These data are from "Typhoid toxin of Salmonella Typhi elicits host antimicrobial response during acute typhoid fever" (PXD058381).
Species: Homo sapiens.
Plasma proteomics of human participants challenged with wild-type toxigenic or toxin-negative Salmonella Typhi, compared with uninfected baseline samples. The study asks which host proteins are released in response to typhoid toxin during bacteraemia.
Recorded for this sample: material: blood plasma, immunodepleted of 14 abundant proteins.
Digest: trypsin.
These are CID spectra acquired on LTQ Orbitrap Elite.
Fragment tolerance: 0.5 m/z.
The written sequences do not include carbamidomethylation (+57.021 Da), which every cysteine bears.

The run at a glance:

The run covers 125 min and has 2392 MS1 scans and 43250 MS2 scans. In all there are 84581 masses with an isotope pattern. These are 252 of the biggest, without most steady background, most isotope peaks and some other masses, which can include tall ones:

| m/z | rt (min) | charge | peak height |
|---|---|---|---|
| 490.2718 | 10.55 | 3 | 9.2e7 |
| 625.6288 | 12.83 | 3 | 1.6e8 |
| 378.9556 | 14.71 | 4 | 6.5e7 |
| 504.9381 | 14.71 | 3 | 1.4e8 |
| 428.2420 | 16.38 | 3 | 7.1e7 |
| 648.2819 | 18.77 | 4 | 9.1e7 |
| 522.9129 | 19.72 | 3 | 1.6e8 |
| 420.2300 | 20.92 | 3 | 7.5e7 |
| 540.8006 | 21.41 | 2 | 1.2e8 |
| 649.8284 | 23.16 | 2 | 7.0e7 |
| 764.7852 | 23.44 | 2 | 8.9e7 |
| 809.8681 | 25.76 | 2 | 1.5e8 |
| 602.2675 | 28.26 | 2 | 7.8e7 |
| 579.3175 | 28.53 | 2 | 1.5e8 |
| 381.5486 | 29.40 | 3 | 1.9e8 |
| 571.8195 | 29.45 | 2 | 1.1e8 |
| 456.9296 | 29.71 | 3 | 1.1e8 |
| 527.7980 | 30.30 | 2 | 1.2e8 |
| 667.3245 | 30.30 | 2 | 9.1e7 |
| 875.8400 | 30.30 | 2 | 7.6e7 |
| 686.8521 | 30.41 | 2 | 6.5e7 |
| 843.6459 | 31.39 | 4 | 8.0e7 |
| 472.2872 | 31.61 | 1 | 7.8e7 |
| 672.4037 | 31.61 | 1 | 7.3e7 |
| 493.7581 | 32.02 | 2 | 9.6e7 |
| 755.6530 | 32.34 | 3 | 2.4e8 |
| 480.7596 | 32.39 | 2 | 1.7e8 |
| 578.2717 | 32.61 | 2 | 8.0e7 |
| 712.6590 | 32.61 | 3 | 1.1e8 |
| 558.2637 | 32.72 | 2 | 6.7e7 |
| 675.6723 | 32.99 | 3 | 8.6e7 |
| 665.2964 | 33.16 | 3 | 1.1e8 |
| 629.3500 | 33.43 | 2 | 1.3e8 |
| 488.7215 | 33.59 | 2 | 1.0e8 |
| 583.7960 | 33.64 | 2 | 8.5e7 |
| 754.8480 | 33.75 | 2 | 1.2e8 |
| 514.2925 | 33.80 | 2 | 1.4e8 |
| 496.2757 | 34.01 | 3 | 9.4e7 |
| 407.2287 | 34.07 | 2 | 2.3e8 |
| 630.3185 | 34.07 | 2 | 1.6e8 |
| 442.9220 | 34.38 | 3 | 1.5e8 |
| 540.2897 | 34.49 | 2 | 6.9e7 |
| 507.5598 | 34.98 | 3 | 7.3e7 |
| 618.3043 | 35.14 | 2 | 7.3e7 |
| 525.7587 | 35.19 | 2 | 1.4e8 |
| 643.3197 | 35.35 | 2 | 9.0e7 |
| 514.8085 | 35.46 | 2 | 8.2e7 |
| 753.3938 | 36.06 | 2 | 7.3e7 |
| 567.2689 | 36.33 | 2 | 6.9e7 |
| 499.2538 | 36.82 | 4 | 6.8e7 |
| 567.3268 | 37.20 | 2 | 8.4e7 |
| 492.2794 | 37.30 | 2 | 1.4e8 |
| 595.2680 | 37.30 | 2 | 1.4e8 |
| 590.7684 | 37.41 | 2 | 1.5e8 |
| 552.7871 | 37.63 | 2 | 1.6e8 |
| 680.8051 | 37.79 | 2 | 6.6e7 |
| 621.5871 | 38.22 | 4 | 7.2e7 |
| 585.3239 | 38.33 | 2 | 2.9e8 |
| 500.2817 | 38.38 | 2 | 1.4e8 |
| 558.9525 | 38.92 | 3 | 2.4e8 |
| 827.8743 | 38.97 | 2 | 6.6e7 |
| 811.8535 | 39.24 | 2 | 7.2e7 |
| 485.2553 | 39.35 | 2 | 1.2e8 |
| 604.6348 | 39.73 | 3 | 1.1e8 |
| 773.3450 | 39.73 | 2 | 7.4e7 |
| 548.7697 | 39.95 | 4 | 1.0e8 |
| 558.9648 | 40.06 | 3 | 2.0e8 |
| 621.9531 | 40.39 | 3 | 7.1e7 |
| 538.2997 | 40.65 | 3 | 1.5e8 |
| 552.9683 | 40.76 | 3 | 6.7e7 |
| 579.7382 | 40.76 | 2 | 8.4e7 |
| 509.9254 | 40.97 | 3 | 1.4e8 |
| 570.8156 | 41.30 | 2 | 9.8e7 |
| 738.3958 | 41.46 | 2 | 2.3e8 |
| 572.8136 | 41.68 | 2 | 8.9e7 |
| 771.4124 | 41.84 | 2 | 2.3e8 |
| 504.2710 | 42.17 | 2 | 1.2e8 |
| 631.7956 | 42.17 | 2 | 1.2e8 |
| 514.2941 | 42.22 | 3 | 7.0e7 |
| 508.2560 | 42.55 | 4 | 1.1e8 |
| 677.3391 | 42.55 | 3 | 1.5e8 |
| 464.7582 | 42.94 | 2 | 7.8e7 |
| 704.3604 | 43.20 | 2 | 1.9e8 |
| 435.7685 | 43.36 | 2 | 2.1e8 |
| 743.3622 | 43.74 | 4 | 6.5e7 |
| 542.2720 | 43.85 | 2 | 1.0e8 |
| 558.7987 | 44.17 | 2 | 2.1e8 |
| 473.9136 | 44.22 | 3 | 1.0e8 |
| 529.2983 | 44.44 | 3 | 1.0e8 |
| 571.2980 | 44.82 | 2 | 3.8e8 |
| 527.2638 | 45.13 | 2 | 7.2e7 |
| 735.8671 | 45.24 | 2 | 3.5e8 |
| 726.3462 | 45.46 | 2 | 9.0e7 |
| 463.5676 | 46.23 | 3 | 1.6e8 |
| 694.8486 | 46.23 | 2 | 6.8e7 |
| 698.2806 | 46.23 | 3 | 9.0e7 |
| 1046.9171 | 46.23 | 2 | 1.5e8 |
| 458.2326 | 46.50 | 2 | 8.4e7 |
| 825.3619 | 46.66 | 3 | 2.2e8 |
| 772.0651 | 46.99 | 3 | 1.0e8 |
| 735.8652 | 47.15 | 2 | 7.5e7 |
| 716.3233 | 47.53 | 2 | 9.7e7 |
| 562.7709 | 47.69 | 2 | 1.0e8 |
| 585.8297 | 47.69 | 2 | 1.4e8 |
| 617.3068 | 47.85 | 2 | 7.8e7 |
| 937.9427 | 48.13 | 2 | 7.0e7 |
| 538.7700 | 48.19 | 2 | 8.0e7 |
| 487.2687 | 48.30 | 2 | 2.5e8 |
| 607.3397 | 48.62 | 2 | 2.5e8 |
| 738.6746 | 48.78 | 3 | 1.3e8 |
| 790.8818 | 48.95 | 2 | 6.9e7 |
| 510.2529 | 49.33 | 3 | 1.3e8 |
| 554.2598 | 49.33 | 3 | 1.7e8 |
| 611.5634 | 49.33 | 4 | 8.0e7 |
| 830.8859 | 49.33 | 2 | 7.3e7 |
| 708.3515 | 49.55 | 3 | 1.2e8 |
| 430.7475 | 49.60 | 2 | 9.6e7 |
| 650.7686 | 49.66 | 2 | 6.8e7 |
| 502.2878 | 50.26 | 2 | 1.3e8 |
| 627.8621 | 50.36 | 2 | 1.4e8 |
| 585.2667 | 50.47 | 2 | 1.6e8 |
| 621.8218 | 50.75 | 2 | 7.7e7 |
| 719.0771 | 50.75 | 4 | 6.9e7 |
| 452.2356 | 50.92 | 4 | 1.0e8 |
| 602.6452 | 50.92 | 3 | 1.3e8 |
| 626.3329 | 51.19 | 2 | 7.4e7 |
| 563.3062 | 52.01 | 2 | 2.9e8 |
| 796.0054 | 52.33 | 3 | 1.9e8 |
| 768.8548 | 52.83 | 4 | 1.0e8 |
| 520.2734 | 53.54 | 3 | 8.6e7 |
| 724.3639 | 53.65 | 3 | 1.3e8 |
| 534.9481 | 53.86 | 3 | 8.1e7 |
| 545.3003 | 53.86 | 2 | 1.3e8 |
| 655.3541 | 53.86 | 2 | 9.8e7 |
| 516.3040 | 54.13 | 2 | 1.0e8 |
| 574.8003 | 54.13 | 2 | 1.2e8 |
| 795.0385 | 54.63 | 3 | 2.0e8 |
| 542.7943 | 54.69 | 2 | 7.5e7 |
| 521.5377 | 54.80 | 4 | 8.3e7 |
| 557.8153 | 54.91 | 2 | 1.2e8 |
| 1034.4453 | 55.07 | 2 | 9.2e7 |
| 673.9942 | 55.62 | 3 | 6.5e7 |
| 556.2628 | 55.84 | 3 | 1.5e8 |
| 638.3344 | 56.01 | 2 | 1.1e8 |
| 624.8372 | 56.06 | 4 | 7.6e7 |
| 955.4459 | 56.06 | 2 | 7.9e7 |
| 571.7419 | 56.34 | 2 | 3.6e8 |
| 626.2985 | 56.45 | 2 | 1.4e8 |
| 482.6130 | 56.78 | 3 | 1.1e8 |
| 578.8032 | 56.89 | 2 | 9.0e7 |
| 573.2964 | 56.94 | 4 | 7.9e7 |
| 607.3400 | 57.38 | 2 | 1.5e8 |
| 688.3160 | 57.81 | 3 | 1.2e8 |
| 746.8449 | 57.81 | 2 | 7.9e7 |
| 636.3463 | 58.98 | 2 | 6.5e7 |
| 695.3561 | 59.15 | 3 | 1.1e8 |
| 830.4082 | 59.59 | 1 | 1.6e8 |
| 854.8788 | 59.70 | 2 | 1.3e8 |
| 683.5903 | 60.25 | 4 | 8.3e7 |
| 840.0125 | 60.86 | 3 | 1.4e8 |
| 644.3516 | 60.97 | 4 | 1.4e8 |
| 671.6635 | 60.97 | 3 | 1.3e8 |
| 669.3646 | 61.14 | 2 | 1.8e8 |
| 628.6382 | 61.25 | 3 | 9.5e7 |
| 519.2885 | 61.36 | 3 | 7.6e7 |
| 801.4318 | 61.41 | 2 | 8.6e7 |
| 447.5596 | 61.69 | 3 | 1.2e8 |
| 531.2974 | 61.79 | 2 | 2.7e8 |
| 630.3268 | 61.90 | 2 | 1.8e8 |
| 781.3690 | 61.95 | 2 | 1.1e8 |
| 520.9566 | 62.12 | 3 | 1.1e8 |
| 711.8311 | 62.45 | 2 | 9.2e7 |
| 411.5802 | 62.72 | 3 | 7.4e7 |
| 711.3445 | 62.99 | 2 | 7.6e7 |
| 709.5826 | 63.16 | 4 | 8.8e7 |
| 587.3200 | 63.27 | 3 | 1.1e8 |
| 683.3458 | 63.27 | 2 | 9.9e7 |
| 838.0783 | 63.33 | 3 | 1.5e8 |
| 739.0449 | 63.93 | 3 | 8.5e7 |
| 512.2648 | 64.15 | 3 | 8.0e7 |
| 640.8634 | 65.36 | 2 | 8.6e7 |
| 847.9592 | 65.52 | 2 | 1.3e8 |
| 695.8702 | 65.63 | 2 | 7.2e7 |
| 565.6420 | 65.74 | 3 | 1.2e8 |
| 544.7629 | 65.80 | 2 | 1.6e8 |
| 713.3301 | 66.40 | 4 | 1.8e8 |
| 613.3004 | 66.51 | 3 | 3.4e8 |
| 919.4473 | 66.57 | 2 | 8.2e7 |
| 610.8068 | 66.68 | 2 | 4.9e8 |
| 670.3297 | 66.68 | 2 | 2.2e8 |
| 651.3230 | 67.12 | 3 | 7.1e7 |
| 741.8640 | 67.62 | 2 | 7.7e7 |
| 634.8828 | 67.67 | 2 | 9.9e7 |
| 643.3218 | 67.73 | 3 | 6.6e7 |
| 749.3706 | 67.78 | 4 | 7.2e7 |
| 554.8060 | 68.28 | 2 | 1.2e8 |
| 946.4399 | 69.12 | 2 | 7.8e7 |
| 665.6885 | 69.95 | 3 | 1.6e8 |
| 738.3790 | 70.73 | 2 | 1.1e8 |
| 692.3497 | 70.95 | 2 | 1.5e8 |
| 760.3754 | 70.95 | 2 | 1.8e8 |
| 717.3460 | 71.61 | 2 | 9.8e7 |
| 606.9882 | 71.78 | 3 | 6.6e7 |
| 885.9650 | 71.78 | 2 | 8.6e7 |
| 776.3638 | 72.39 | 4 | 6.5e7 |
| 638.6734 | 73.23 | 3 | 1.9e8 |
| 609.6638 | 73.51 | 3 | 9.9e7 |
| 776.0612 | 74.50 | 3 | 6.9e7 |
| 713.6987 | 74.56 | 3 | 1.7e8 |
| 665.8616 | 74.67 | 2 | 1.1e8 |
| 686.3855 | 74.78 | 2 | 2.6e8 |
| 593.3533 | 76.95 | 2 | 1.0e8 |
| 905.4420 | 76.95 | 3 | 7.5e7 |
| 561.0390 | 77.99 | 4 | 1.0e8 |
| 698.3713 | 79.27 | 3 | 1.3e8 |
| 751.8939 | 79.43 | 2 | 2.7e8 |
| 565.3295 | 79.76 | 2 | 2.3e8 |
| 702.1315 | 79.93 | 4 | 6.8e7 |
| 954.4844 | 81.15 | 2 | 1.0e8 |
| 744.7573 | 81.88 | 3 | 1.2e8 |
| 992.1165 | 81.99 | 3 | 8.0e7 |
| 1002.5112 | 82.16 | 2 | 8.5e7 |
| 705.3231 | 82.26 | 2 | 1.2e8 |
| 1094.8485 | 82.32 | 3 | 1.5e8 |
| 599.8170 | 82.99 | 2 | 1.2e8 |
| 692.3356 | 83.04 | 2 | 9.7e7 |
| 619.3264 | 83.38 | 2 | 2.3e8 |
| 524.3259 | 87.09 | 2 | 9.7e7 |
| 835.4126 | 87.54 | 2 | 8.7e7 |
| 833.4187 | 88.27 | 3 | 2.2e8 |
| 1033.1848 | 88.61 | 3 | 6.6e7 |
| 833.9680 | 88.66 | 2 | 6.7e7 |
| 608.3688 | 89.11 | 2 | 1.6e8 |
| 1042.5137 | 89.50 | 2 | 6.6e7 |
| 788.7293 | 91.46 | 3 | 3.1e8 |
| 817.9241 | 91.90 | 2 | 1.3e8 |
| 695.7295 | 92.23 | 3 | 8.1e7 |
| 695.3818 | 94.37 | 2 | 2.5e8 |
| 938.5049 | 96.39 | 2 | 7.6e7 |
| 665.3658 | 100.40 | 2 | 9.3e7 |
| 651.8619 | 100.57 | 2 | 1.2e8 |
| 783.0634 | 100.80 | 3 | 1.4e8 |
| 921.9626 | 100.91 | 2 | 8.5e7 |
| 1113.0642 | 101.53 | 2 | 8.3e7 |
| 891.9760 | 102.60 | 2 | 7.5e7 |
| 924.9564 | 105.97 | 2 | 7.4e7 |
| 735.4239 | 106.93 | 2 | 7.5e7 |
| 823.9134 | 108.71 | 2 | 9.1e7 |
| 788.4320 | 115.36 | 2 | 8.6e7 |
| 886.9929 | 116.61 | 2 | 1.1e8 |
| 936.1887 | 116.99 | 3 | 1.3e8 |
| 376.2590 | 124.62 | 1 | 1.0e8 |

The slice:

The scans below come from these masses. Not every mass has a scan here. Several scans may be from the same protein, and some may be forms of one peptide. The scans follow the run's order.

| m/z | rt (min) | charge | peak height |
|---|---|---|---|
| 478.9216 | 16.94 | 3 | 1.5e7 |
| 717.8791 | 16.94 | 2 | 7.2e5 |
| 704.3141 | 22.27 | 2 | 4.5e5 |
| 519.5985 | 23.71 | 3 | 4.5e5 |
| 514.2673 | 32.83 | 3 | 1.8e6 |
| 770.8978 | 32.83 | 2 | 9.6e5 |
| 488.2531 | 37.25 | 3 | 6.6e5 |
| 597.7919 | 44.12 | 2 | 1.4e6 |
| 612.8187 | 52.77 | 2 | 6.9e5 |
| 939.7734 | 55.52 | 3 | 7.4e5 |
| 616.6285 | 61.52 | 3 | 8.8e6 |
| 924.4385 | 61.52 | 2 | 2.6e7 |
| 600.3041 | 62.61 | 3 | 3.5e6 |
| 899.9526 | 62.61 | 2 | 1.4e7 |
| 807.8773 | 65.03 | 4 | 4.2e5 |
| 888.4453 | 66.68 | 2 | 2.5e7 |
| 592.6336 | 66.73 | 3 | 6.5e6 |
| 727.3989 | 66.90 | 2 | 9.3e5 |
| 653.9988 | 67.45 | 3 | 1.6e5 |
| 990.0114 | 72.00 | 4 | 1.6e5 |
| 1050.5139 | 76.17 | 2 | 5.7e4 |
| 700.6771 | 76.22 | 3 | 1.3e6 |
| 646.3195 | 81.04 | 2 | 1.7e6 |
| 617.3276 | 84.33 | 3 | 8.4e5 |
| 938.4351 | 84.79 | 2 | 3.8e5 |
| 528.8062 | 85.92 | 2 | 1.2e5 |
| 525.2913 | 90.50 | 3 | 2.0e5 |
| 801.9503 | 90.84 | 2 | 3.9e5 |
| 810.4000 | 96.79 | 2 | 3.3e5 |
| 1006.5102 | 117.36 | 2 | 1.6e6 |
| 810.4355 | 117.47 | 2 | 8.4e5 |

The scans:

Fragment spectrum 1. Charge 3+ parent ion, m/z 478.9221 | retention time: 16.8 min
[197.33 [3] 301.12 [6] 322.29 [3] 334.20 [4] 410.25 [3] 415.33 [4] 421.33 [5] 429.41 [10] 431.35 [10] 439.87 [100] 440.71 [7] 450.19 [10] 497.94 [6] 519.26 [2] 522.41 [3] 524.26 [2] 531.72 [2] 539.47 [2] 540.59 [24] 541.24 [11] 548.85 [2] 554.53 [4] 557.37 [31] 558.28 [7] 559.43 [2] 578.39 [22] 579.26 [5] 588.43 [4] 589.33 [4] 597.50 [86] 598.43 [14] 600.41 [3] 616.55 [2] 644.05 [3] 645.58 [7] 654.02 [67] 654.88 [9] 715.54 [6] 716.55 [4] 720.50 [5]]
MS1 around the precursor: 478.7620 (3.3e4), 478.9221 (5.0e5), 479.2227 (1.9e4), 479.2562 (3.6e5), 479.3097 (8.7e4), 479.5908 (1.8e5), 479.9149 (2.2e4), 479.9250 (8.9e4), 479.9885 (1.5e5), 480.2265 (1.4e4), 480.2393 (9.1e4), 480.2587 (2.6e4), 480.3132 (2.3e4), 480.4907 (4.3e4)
What it could be: {"KIISDYHQQFR": "near certain"}
Protein: Apolipoprotein B-100 (APOB, P04114)
Peak assignments: 322.29 = y2, 450.19 = y3, 578.39 = y4, 715.54 = y5, 439.87 = y6²⁺, 540.59 = y8²⁺, 597.50 = y9²⁺, 654.02 = y10²⁺, 720.50 = b6, 429.41 = b7²⁺, 557.37 = b5 or b9²⁺, 579.26 = y4+i

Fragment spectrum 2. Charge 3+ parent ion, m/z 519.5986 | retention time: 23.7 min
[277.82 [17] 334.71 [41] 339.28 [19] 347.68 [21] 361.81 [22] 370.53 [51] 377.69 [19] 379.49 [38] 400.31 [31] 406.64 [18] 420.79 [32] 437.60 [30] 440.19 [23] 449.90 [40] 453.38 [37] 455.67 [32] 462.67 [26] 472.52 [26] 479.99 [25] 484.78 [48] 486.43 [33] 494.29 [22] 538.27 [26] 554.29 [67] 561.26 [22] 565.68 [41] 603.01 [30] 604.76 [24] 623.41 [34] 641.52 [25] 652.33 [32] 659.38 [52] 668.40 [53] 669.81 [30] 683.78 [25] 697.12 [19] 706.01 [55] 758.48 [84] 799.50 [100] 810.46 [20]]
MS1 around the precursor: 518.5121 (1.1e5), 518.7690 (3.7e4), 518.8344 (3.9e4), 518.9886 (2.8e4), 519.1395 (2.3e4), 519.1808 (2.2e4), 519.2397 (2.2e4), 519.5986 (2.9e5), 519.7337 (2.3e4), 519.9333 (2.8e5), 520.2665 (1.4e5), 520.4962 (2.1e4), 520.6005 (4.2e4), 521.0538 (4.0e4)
What it could be: {"KLQSTTVMNPYM[Oxidation]K": "toss-up", "KLQSTTVM[Oxidation]NPYMK": "toss-up"}
These differ only in where the modification sits.
Protein: Apolipoprotein B-100 (APOB, P04114)
Peak assignments under the best match: 554.29 = y4, 277.82 = y4²⁺, 668.40 = y5, 334.71 = y5²⁺, 799.50 = y6, 400.31 = y6²⁺, 449.90 = y7²⁺, 659.38 = b6, 758.48 = b7, 706.01 = b12²⁺, 697.12 = b12-H2O²⁺

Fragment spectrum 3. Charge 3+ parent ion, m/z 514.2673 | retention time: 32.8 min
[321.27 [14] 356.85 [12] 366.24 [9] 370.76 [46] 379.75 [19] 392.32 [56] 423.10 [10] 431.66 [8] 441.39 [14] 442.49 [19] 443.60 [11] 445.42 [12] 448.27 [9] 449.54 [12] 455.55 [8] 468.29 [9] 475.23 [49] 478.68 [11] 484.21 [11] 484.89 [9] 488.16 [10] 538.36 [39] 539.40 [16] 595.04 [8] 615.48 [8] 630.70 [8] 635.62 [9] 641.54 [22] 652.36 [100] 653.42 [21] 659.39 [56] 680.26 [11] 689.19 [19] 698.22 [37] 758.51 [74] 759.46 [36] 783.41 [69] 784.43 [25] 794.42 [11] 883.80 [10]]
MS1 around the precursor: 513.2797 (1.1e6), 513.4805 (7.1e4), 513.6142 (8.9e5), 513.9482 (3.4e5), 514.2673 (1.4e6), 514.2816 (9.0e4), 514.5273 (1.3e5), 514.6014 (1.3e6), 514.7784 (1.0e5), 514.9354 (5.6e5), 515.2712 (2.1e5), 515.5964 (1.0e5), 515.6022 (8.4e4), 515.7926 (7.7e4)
What it could be: {"KLQSTTVMNPYMK": "near certain"}
Protein: Apolipoprotein B-100 (APOB, P04114)
Peak assignments: 441.39 = y3, 538.36 = y4, 652.36 = y5, 783.41 = y6, 392.32 = y6²⁺, 659.39 = b6, 758.51 = b7, 379.75 = b7²⁺, 445.42 = b8²⁺, 698.22 = b12²⁺, 321.27 = b6-H2O²⁺, 370.76 = b7-H2O²⁺, 539.40 = y4+i, 653.42 = y5+i, 759.46 = b7+i, 784.43 = y6+i

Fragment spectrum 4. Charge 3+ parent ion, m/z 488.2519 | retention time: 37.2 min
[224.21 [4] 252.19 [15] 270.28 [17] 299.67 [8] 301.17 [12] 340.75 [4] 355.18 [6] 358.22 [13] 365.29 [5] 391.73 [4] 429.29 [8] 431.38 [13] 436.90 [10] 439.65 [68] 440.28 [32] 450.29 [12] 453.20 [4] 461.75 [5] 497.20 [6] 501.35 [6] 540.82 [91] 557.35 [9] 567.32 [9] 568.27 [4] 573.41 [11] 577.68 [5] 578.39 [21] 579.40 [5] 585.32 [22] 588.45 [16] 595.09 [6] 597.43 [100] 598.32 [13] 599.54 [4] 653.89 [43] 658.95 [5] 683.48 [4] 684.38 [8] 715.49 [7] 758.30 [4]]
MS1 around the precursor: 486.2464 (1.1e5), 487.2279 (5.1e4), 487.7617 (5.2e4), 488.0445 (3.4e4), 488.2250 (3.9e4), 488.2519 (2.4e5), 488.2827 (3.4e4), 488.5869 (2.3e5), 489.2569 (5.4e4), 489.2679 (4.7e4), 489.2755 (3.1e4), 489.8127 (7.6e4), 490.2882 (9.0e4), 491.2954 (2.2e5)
Against scan 1, this peptide measures about 27.99 Da heavier. The peaks in common include that scan's y3, y4, y5, y6²⁺, y8²⁺, y9²⁺ and y10²⁺.
What it could be: {"[Formyl]-KIISDYHQQFR": "likely", "K[Formyl]IISDYHQQFR": "long shot"}
These differ only in where the modification sits.
Protein: Apolipoprotein B-100 (APOB, P04114)
Peak assignments under the best match: 450.29 = y3, 578.39 = y4, 715.49 = y5, 358.22 = y5²⁺, 439.65 = y6²⁺, 497.20 = y7²⁺, 540.82 = y8²⁺, 597.43 = y9²⁺, 653.89 = y10²⁺, 270.28 = b2, 585.32 = b5, 588.45 = y9-H2O²⁺, 252.19 = b2-H2O, 365.29 = b3-H2O, 579.40 = y4+i

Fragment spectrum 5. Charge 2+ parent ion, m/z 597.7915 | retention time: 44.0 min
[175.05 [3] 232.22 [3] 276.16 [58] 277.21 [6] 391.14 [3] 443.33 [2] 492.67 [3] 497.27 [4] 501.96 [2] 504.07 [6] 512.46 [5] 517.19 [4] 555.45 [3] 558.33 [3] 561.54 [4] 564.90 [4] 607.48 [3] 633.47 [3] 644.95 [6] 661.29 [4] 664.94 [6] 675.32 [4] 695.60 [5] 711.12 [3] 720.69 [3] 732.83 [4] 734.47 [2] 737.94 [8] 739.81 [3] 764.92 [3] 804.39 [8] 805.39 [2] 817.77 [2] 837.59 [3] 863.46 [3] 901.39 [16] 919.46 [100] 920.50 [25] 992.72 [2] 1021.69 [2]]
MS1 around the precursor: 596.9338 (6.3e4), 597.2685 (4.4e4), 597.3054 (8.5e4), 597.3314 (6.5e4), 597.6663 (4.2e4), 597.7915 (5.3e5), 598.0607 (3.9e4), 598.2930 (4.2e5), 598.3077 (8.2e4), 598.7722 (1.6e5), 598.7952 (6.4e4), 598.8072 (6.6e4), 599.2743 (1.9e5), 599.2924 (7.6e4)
What it could be: none found

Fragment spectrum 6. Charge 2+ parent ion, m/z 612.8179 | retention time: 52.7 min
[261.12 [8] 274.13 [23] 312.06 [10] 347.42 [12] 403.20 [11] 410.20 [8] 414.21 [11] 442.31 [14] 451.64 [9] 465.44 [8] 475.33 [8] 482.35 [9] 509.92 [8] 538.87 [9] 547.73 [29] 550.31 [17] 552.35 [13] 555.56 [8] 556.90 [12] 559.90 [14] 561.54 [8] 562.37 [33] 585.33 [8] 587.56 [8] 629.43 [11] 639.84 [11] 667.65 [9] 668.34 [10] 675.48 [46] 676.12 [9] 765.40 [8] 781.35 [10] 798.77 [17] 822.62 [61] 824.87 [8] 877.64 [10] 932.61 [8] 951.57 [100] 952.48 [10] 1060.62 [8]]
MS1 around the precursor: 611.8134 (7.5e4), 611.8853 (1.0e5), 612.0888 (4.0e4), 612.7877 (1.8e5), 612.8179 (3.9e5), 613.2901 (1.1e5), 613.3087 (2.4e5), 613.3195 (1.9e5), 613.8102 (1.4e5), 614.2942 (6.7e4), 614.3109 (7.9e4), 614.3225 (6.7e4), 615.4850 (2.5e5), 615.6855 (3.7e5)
What it could be: {"LCEFISQSIK": "near certain"}
Protein: Apolipoprotein B-100 (APOB, P04114)
Peak assignments: 347.42 = y3, 475.33 = y4, 562.37 = y5, 675.48 = y6, 822.62 = y7, 951.57 = y8, 274.13 = b2, 403.20 = b3, 550.31 = b4, 1060.62 = b9-H2O, 952.48 = y8+i

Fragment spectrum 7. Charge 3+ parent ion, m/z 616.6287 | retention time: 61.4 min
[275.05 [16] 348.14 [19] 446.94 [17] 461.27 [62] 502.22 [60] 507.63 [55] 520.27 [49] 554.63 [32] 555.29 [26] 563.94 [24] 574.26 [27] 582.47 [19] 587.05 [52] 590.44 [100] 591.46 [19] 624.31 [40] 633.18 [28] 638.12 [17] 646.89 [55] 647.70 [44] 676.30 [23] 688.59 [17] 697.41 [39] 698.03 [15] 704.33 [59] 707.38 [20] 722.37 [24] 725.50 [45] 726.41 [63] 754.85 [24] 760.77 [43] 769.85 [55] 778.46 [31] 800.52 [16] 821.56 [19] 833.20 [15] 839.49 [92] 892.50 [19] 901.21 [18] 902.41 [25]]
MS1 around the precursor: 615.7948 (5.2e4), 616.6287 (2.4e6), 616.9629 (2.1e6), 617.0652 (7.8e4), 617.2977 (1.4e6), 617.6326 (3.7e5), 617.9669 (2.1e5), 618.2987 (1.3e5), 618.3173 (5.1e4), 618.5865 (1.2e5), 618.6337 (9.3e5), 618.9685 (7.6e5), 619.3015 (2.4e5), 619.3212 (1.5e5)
What it could be: {"EYSGTIASEANTYLNSK": "near certain"}
Protein: Apolipoprotein B-100 (APOB, P04114)
Peak assignments: 348.14 = y3, 461.27 = y4, 624.31 = y5, 725.50 = y6, 839.49 = y7, 563.94 = y10²⁺, 778.46 = y15²⁺, 722.37 = b7, 707.38 = y6-H2O, 892.50 = y8-H2O, 446.94 = y8-H2O²⁺, 275.05 = b2-H2O, 704.33 = b7-H2O, 520.27 = y9²⁺ or b5-H2O

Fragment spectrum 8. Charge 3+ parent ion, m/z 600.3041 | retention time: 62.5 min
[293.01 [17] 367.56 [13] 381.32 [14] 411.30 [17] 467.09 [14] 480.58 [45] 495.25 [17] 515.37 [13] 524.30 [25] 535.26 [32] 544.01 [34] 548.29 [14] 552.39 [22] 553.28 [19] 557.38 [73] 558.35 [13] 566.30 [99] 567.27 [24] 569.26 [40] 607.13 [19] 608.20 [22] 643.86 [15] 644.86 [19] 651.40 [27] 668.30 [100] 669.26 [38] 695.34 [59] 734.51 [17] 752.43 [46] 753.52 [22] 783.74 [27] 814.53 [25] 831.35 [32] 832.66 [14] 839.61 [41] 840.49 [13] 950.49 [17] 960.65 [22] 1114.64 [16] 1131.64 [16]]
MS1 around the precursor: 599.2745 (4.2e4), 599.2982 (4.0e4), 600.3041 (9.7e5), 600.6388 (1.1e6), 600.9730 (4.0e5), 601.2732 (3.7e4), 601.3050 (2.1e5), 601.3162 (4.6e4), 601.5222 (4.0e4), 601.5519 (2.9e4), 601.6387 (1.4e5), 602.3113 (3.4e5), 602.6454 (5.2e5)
What it could be: {"VNQNLVYESGSLNFSK": "near certain"}
Protein: Apolipoprotein B-100 (APOB, P04114)
Peak assignments: 381.32 = y3, 495.25 = y4, 608.20 = y5, 695.34 = y6, 752.43 = y7, 839.61 = y8, 1131.64 = y10, 566.30 = y10²⁺, 569.26 = b5, 668.30 = b6, 831.35 = b7, 480.58 = b8²⁺, 524.30 = b9²⁺, 783.74 = b14²⁺, 411.30 = y8-H2O²⁺, 651.40 = b6-NH3, 515.37 = b9-H2O²⁺, 544.01 = b10-H2O²⁺, 643.86 = b12-H2O²⁺, 669.26 = b6+i, 753.52 = y7+i, 840.49 = y8+i

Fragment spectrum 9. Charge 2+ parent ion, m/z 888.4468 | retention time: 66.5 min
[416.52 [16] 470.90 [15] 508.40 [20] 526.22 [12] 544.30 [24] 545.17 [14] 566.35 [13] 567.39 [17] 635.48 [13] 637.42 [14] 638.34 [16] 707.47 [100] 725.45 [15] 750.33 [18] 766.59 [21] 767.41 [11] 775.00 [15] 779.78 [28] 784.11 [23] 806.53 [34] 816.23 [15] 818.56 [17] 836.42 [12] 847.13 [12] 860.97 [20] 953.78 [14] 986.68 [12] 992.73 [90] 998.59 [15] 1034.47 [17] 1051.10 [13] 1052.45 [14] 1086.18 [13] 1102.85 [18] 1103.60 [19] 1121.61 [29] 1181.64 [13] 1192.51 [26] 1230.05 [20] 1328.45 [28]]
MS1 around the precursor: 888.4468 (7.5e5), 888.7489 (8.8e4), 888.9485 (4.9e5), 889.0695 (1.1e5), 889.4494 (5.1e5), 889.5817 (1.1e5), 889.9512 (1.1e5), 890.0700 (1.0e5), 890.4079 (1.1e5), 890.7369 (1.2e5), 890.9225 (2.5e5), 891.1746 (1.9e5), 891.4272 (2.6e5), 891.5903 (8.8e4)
What it could be: {"NLQNNAEWVYQGAIR": "near certain"}
Protein: Apolipoprotein B-100 (APOB, P04114)
Peak assignments: 416.52 = y4, 544.30 = y5, 707.47 = y6, 806.53 = y7, 992.73 = y8, 1121.61 = y9, 1192.51 = y10, 775.00 = y13²⁺, 1103.60 = y9-H2O, 566.35 = b5-H2O, 567.39 = b5-NH3, 637.42 = b6-H2O, 638.34 = b6-NH3, 1052.45 = b9-NH3

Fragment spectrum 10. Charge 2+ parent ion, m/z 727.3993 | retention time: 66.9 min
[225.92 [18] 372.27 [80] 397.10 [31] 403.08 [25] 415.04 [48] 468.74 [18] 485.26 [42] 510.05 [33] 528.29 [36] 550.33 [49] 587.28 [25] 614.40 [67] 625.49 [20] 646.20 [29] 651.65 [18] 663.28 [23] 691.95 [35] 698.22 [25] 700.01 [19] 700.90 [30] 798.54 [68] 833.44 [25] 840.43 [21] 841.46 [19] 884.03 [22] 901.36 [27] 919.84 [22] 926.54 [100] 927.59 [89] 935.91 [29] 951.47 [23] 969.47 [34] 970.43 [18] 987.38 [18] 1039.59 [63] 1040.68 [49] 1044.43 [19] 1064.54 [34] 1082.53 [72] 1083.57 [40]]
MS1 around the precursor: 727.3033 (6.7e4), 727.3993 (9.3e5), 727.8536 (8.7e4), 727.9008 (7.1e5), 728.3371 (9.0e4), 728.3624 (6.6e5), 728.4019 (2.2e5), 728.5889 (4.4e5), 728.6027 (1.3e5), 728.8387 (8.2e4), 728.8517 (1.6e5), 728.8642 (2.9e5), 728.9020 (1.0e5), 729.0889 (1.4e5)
What it could be: {"LN[Deamidated]GEIQALELPQK": "near certain"}
Protein: Apolipoprotein B-100 (APOB, P04114)
Peak assignments: 372.27 = y3, 485.26 = y4, 614.40 = y5, 798.54 = y7, 926.54 = y8, 1039.59 = y9, 415.04 = b4, 528.29 = b5, 840.43 = b8, 969.47 = b9, 1082.53 = b10, 397.10 = b4-H2O, 951.47 = b9-H2O, 1064.54 = b10-H2O, 970.43 = b9+i, 1040.68 = y9+i, 1083.57 = b10+i

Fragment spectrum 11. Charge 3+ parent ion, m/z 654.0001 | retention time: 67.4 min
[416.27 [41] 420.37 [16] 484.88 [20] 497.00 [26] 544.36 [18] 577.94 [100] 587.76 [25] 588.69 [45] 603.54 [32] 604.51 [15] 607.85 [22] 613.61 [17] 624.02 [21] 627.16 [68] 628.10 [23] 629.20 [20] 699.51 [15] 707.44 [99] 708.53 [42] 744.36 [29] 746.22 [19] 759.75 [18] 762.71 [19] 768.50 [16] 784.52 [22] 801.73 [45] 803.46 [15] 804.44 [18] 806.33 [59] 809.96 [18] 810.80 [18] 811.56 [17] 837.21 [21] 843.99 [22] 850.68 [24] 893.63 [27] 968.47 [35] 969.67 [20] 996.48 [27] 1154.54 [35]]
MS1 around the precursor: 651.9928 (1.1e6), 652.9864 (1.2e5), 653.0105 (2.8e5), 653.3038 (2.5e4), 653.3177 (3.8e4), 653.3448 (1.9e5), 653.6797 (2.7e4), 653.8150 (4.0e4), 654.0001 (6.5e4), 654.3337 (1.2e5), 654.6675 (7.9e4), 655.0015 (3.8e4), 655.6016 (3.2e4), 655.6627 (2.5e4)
Compared with scan 9, the neutral mass is about 184.10 Da heavier. Recurring here: that scan's y4, y5, y6 and y7.
What it could be: {"[Formyl]-RNLQNNAEWVYQGAIR": "likely"}
Protein: Apolipoprotein B-100 (APOB, P04114), if the peptide is right
Peak assignments: 416.27 = y4, 544.36 = y5, 707.44 = y6, 806.33 = y7, 497.00 = y8²⁺, 768.50 = b6, 420.37 = b7²⁺, 968.47 = b8, 484.88 = b8²⁺, 1154.54 = b9, 577.94 = b9²⁺, 627.16 = b10²⁺, 801.73 = b13²⁺, 837.21 = b14²⁺, 893.63 = b15²⁺, 708.53 = y6+i

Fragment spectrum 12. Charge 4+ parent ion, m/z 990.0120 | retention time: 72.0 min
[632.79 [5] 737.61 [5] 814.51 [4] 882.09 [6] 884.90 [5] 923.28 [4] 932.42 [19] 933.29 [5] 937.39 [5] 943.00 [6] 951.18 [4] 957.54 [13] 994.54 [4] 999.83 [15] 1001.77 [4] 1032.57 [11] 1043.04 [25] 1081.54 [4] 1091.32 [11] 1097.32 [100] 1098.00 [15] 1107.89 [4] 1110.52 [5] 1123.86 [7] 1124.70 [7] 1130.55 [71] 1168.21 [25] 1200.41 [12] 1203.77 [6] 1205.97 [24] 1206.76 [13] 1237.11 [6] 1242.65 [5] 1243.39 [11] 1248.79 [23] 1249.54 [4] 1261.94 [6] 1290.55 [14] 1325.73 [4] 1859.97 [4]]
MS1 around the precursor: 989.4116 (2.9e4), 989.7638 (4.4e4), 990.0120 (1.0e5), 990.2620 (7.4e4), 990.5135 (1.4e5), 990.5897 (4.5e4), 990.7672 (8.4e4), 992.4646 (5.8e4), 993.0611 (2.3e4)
What it could be: {"VNQNLVYESGSLNFSKLEIQSQVDSQHVGHSVLTAK isolated at M+1": "toss-up"}
Protein: Apolipoprotein B-100 (APOB, P04114), if the peptide is right
Peak assignments: 884.90 = y24³⁺, 999.83 = y28³⁺, 1097.32 = y30³⁺, 1205.97 = y33³⁺, 1248.79 = y34³⁺, 814.51 = b7-NH3, 932.42 = a8, 1091.32 = y30-H2O³⁺ or y30-NH3³⁺

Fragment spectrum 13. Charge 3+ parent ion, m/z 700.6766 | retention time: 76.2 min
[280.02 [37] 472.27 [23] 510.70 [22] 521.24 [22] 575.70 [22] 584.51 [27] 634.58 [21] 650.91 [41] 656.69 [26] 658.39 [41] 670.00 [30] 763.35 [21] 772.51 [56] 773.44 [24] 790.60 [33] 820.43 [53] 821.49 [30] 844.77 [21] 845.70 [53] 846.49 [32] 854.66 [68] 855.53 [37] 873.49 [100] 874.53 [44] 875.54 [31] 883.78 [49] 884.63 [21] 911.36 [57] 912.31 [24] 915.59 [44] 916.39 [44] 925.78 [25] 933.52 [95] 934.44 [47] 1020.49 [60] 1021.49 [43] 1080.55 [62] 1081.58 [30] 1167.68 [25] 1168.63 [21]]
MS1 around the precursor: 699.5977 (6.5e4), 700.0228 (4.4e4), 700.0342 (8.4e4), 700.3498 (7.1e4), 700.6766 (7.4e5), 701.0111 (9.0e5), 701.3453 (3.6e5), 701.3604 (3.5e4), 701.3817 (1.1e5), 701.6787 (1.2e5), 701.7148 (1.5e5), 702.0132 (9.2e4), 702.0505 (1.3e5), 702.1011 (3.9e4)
What it could be: {"[Formyl]-NHLQLEGLFFTNGEHTSK": "very likely"}
Protein: Apolipoprotein B-100 (APOB, P04114)
Peak assignments: 472.27 = y4, 658.39 = y6, 772.51 = y7, 873.49 = y8, 1020.49 = y9, 510.70 = y9²⁺, 1167.68 = y10, 584.51 = y10²⁺, 790.60 = y14²⁺, 854.66 = y15²⁺, 911.36 = y16²⁺, 280.02 = b2, 521.24 = b4, 763.35 = b6, 820.43 = b7, 933.52 = b8, 1080.55 = b9, 883.78 = b15²⁺, 773.44 = y7+i, 821.49 = b7+i, 874.53 = y8+i, 934.44 = b8+i, 1021.49 = y9+i, 1081.58 = b9+i, 1168.63 = y10+i

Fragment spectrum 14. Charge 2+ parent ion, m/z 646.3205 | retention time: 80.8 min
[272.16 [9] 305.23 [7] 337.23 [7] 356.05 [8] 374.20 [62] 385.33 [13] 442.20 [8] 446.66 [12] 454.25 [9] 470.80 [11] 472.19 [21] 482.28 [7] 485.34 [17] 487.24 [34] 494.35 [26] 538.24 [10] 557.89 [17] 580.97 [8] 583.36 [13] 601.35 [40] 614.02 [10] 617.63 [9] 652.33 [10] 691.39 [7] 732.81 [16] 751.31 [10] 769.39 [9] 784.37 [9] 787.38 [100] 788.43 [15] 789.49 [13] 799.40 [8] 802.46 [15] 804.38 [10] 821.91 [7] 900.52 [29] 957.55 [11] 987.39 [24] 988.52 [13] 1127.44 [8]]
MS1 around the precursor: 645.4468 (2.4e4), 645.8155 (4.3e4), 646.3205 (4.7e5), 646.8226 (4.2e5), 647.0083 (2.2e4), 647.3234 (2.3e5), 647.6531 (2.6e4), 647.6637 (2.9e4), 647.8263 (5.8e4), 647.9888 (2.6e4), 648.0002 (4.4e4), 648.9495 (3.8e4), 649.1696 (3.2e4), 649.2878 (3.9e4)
What it could be: {"[Formyl]-IYSLWEHSTK": "very likely"}
Protein: Apolipoprotein B-100 (APOB, P04114)
Peak assignments: 472.19 = y4, 601.35 = y5, 787.38 = y6, 900.52 = y7, 987.39 = y8, 494.35 = y8²⁺, 305.23 = b2, 691.39 = b5, 957.55 = b7, 454.25 = y4-H2O, 583.36 = y5-H2O, 769.39 = y6-H2O, 374.20 = b3-H2O, 487.24 = b4-H2O, 802.46 = b6-H2O, 1127.44 = b9-H2O, 788.43 = y6+i, 988.52 = y8+i

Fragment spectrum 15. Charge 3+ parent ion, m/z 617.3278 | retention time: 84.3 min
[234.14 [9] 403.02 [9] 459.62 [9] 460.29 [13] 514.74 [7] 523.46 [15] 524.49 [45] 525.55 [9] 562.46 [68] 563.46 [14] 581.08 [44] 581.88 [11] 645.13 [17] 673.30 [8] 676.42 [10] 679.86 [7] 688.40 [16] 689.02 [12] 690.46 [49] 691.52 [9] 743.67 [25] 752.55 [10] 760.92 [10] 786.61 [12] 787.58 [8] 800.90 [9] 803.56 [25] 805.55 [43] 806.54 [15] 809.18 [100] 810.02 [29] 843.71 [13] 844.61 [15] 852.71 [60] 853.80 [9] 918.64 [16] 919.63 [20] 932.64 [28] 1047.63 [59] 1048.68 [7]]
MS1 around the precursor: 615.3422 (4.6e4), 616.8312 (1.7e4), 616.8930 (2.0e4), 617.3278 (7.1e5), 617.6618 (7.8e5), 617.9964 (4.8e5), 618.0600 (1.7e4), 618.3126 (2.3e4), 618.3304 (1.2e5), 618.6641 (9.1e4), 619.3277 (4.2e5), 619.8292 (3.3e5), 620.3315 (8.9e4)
What it could be: no reliable match

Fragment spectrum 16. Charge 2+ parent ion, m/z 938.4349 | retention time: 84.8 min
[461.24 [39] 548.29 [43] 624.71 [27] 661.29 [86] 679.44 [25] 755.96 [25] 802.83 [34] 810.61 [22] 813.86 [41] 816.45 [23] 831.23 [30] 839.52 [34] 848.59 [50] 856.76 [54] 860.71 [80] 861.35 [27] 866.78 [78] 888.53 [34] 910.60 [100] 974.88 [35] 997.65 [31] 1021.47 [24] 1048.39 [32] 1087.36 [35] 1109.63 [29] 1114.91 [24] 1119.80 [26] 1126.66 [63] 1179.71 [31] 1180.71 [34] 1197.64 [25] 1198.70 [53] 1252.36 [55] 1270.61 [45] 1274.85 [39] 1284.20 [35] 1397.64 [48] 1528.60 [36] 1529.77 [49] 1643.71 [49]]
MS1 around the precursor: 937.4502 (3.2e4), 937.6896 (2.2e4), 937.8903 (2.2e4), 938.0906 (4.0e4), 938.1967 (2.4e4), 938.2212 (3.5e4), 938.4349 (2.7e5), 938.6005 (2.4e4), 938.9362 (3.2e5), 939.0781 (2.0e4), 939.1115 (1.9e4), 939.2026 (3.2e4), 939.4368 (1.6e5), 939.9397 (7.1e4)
What it could be: {"[Formyl]-EYSGTIASEANTYLNSK": "long shot"}
Protein: Apolipoprotein B-100 (APOB, P04114), if the peptide is right
Peak assignments: 461.24 = y4, 839.52 = y7, 910.60 = y8, 1126.66 = y10, 1197.64 = y11, 679.44 = b6, 1528.60 = b14, 1021.47 = y9-H2O, 1109.63 = y10-NH3, 548.29 = b5-H2O, 661.29 = b6-H2O, 1397.64 = b13-H2O

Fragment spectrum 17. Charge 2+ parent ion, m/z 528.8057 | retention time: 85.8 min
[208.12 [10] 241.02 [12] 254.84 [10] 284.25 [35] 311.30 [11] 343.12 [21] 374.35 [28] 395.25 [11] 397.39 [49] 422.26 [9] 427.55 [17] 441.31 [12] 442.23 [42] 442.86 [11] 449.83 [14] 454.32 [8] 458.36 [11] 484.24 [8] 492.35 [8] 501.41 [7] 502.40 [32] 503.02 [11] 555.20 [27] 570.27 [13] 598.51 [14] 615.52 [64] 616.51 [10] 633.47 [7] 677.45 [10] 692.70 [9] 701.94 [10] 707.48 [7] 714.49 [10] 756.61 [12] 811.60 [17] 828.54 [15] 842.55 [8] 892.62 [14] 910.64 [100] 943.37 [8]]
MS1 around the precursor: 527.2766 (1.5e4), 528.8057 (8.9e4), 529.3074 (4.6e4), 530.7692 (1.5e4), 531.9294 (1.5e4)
What it could be: {"[Formyl]-LSNVLQQVK": "very likely"}
Protein: Apolipoprotein B-100 (APOB, P04114)
Peak assignments: 374.35 = y3, 502.40 = y4, 615.52 = y5, 714.49 = y6, 828.54 = y7, 458.36 = y8²⁺, 343.12 = b3, 442.23 = b4, 811.60 = b7, 910.64 = b8, 484.24 = y4-H2O, 598.51 = y5-NH3, 892.62 = b8-H2O, 616.51 = y5+i

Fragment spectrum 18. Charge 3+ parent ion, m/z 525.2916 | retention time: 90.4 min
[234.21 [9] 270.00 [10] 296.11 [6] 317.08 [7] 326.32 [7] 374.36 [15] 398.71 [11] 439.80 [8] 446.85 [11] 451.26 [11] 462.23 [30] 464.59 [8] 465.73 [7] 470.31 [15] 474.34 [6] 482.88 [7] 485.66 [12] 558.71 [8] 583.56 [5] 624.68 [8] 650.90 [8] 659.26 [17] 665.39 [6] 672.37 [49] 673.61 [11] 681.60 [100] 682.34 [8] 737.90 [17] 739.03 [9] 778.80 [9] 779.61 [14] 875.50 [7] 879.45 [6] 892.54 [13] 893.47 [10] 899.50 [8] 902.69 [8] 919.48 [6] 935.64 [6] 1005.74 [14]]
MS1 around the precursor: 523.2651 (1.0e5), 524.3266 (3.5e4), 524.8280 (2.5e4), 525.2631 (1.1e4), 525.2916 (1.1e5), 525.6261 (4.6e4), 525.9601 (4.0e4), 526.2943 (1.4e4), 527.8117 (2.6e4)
What it could be: {"VLLDQLGT[Dehydrated]TISFER": "toss-up", "VLLDQLGTT[Dehydrated]ISFER": "toss-up"}
These differ only in where the modification sits.
Protein: Apolipoprotein B-100 (APOB, P04114)
Peak assignments under the best match: 451.26 = y3, 270.00 = y4²⁺, 892.54 = y8, 446.85 = y8²⁺, 1005.74 = y9, 624.68 = y11²⁺, 681.60 = y12²⁺, 737.90 = y13²⁺, 326.32 = b3, 682.34 = b6, 462.23 = b9²⁺, 875.50 = y8-NH3, 672.37 = y12-H2O²⁺, 665.39 = b6-NH3

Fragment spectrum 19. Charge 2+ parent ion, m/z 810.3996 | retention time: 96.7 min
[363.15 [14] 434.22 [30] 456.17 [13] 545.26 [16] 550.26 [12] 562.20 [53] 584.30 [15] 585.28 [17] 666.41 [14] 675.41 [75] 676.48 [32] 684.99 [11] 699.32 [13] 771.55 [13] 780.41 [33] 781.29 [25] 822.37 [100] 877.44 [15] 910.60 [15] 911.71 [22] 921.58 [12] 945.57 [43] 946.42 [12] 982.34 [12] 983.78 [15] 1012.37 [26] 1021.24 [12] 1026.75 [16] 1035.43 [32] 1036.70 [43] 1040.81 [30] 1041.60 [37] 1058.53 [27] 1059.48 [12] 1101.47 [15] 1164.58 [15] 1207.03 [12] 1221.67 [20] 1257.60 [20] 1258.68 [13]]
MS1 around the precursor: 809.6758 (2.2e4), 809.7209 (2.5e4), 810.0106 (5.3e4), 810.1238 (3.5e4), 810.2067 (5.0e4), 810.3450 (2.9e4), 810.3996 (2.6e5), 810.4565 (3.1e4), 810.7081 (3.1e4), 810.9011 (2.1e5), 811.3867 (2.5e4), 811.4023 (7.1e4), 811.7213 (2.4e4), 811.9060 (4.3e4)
What it could be: {"[Formyl]-LEQGENVFLQATDK": "very likely"}
Protein: Complement C1q subcomponent subunit B (C1QB, P02746)
Peak assignments: 363.15 = y3, 434.22 = y4, 562.20 = y5, 675.41 = y6, 822.37 = y7, 921.58 = y8, 1035.43 = y9, 1164.58 = y10, 1221.67 = y11, 456.17 = b4, 585.28 = b5, 699.32 = b6, 945.57 = b8, 1058.53 = b9, 1257.60 = b11, 545.26 = y5-NH3, 780.41 = b7-H2O, 676.48 = y6+i, 946.42 = b8+i, 1059.48 = b9+i, 1258.68 = b11+i

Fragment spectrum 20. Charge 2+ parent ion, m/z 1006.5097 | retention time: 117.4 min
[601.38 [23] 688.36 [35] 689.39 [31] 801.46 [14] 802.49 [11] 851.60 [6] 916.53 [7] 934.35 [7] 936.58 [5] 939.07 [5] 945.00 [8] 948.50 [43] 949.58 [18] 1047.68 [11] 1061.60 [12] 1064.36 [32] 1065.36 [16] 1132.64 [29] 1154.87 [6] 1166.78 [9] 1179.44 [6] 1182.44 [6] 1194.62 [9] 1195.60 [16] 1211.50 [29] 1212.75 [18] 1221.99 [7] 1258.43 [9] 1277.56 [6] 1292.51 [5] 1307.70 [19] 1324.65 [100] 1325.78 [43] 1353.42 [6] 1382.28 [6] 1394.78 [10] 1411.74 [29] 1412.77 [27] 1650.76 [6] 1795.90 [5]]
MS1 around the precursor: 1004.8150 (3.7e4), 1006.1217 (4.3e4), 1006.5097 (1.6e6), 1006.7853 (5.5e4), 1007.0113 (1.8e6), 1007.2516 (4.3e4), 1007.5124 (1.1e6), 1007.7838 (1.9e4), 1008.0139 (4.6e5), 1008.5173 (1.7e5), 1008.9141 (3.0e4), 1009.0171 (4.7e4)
What it could be: {"IDFLNNYALFLSPSAQQA": "very likely"}
Protein: Apolipoprotein B-100 (APOB, P04114)
Peak assignments: 601.38 = y6, 688.36 = y7, 801.46 = y8, 948.50 = y9, 1061.60 = y10, 1132.64 = y11, 1211.50 = b10, 1324.65 = b11, 1411.74 = b12, 1277.56 = y12-H2O, 934.35 = b8-NH3, 1047.68 = b9-NH3, 1194.62 = b10-NH3, 1307.70 = b11-NH3, 1394.78 = b12-NH3, 949.58 = y9+i, 1325.78 = b11+i, 1412.77 = b12+i

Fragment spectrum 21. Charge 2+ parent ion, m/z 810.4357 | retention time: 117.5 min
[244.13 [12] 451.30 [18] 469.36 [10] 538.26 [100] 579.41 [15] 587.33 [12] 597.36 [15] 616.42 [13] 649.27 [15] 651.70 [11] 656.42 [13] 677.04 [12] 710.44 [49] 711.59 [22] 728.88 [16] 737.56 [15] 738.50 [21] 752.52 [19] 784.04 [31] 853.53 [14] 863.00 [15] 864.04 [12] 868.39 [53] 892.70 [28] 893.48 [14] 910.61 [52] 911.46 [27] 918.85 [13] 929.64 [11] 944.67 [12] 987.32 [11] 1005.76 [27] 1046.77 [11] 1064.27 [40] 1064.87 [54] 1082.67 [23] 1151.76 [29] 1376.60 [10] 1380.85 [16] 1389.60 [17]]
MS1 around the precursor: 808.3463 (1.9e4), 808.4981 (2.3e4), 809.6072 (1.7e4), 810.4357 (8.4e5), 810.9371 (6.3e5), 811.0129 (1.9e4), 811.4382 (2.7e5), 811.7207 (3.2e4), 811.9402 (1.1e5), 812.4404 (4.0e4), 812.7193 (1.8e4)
What it could be: {"[Formyl]-VLLDQLGTTISFER": "very likely"}
Protein: Apolipoprotein B-100 (APOB, P04114)
Peak assignments: 538.26 = y4, 752.52 = y6, 853.53 = y7, 910.61 = y8, 469.36 = b4, 597.36 = b5, 710.44 = b6, 868.39 = b8, 1082.67 = b10, 579.41 = b5-H2O, 451.30 = y3 or b4-H2O, 1151.76 = y10 or b11-H2O, 711.59 = b6+i, 911.46 = y8+i

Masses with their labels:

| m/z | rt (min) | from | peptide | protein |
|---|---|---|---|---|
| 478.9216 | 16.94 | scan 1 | KIISDYHQQFR | APOB |
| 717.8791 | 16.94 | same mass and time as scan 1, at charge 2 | KIISDYHQQFR | APOB |
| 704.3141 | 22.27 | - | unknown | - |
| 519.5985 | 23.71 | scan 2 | KLQSTTVMNPYM[Oxidation]K (site uncertain) | APOB |
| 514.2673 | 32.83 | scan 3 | KLQSTTVMNPYMK | APOB |
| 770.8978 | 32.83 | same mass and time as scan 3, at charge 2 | KLQSTTVMNPYMK | APOB |
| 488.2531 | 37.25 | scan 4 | [Formyl]-KIISDYHQQFR (site uncertain) | APOB |
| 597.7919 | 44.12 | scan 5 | unknown | - |
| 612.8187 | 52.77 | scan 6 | LCEFISQSIK | APOB |
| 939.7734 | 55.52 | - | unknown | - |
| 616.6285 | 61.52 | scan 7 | EYSGTIASEANTYLNSK | APOB |
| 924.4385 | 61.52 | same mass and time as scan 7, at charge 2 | EYSGTIASEANTYLNSK | APOB |
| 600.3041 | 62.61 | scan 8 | VNQNLVYESGSLNFSK | APOB |
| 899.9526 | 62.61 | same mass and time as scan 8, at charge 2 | VNQNLVYESGSLNFSK | APOB |
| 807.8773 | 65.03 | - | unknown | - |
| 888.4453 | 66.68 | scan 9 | NLQNNAEWVYQGAIR | APOB |
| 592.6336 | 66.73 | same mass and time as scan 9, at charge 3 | NLQNNAEWVYQGAIR | APOB |
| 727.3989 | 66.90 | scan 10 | LN[Deamidated]GEIQALELPQK | APOB |
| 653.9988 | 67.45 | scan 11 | [Formyl]-RNLQNNAEWVYQGAIR (uncertain) | APOB, if the peptide is right |
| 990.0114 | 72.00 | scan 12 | VNQNLVYESGSLNFSKLEIQSQVDSQHVGHSVLTAK isolated at M+1 (uncertain) | APOB, if the peptide is right |
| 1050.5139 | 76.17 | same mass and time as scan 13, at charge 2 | [Formyl]-NHLQLEGLFFTNGEHTSK | APOB |
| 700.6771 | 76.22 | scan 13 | [Formyl]-NHLQLEGLFFTNGEHTSK | APOB |
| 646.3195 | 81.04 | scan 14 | [Formyl]-IYSLWEHSTK | APOB |
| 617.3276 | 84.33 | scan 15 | unknown | - |
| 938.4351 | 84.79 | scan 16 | [Formyl]-EYSGTIASEANTYLNSK (only a guess) | APOB, if the peptide is right |
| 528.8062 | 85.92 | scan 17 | [Formyl]-LSNVLQQVK | APOB |
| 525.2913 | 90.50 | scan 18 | VLLDQLGT[Dehydrated]TISFER (site uncertain) | APOB |
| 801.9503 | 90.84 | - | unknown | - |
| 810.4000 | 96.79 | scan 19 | [Formyl]-LEQGENVFLQATDK | C1QB |
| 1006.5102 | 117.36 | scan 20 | IDFLNNYALFLSPSAQQA | APOB |
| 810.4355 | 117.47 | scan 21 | [Formyl]-VLLDQLGTTISFER | APOB |

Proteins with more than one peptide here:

- Scans 1, 2, 3, 4, 6, 7, 8, 9, 10, 13, 14, 17, 18, 20 and 21: 12 peptides of Apolipoprotein B-100 (APOB, P04114). These scans cover residues 2296-2309, 2377-2385, 2450-2462, 2970-2985, 3068-3085, 3193-3202, 3508-3524, 3559-3586, 4107-4121, 4486-4496 and 4541-4553 of its 4563 residues. Scans 11, 12 and 16 may belong here too.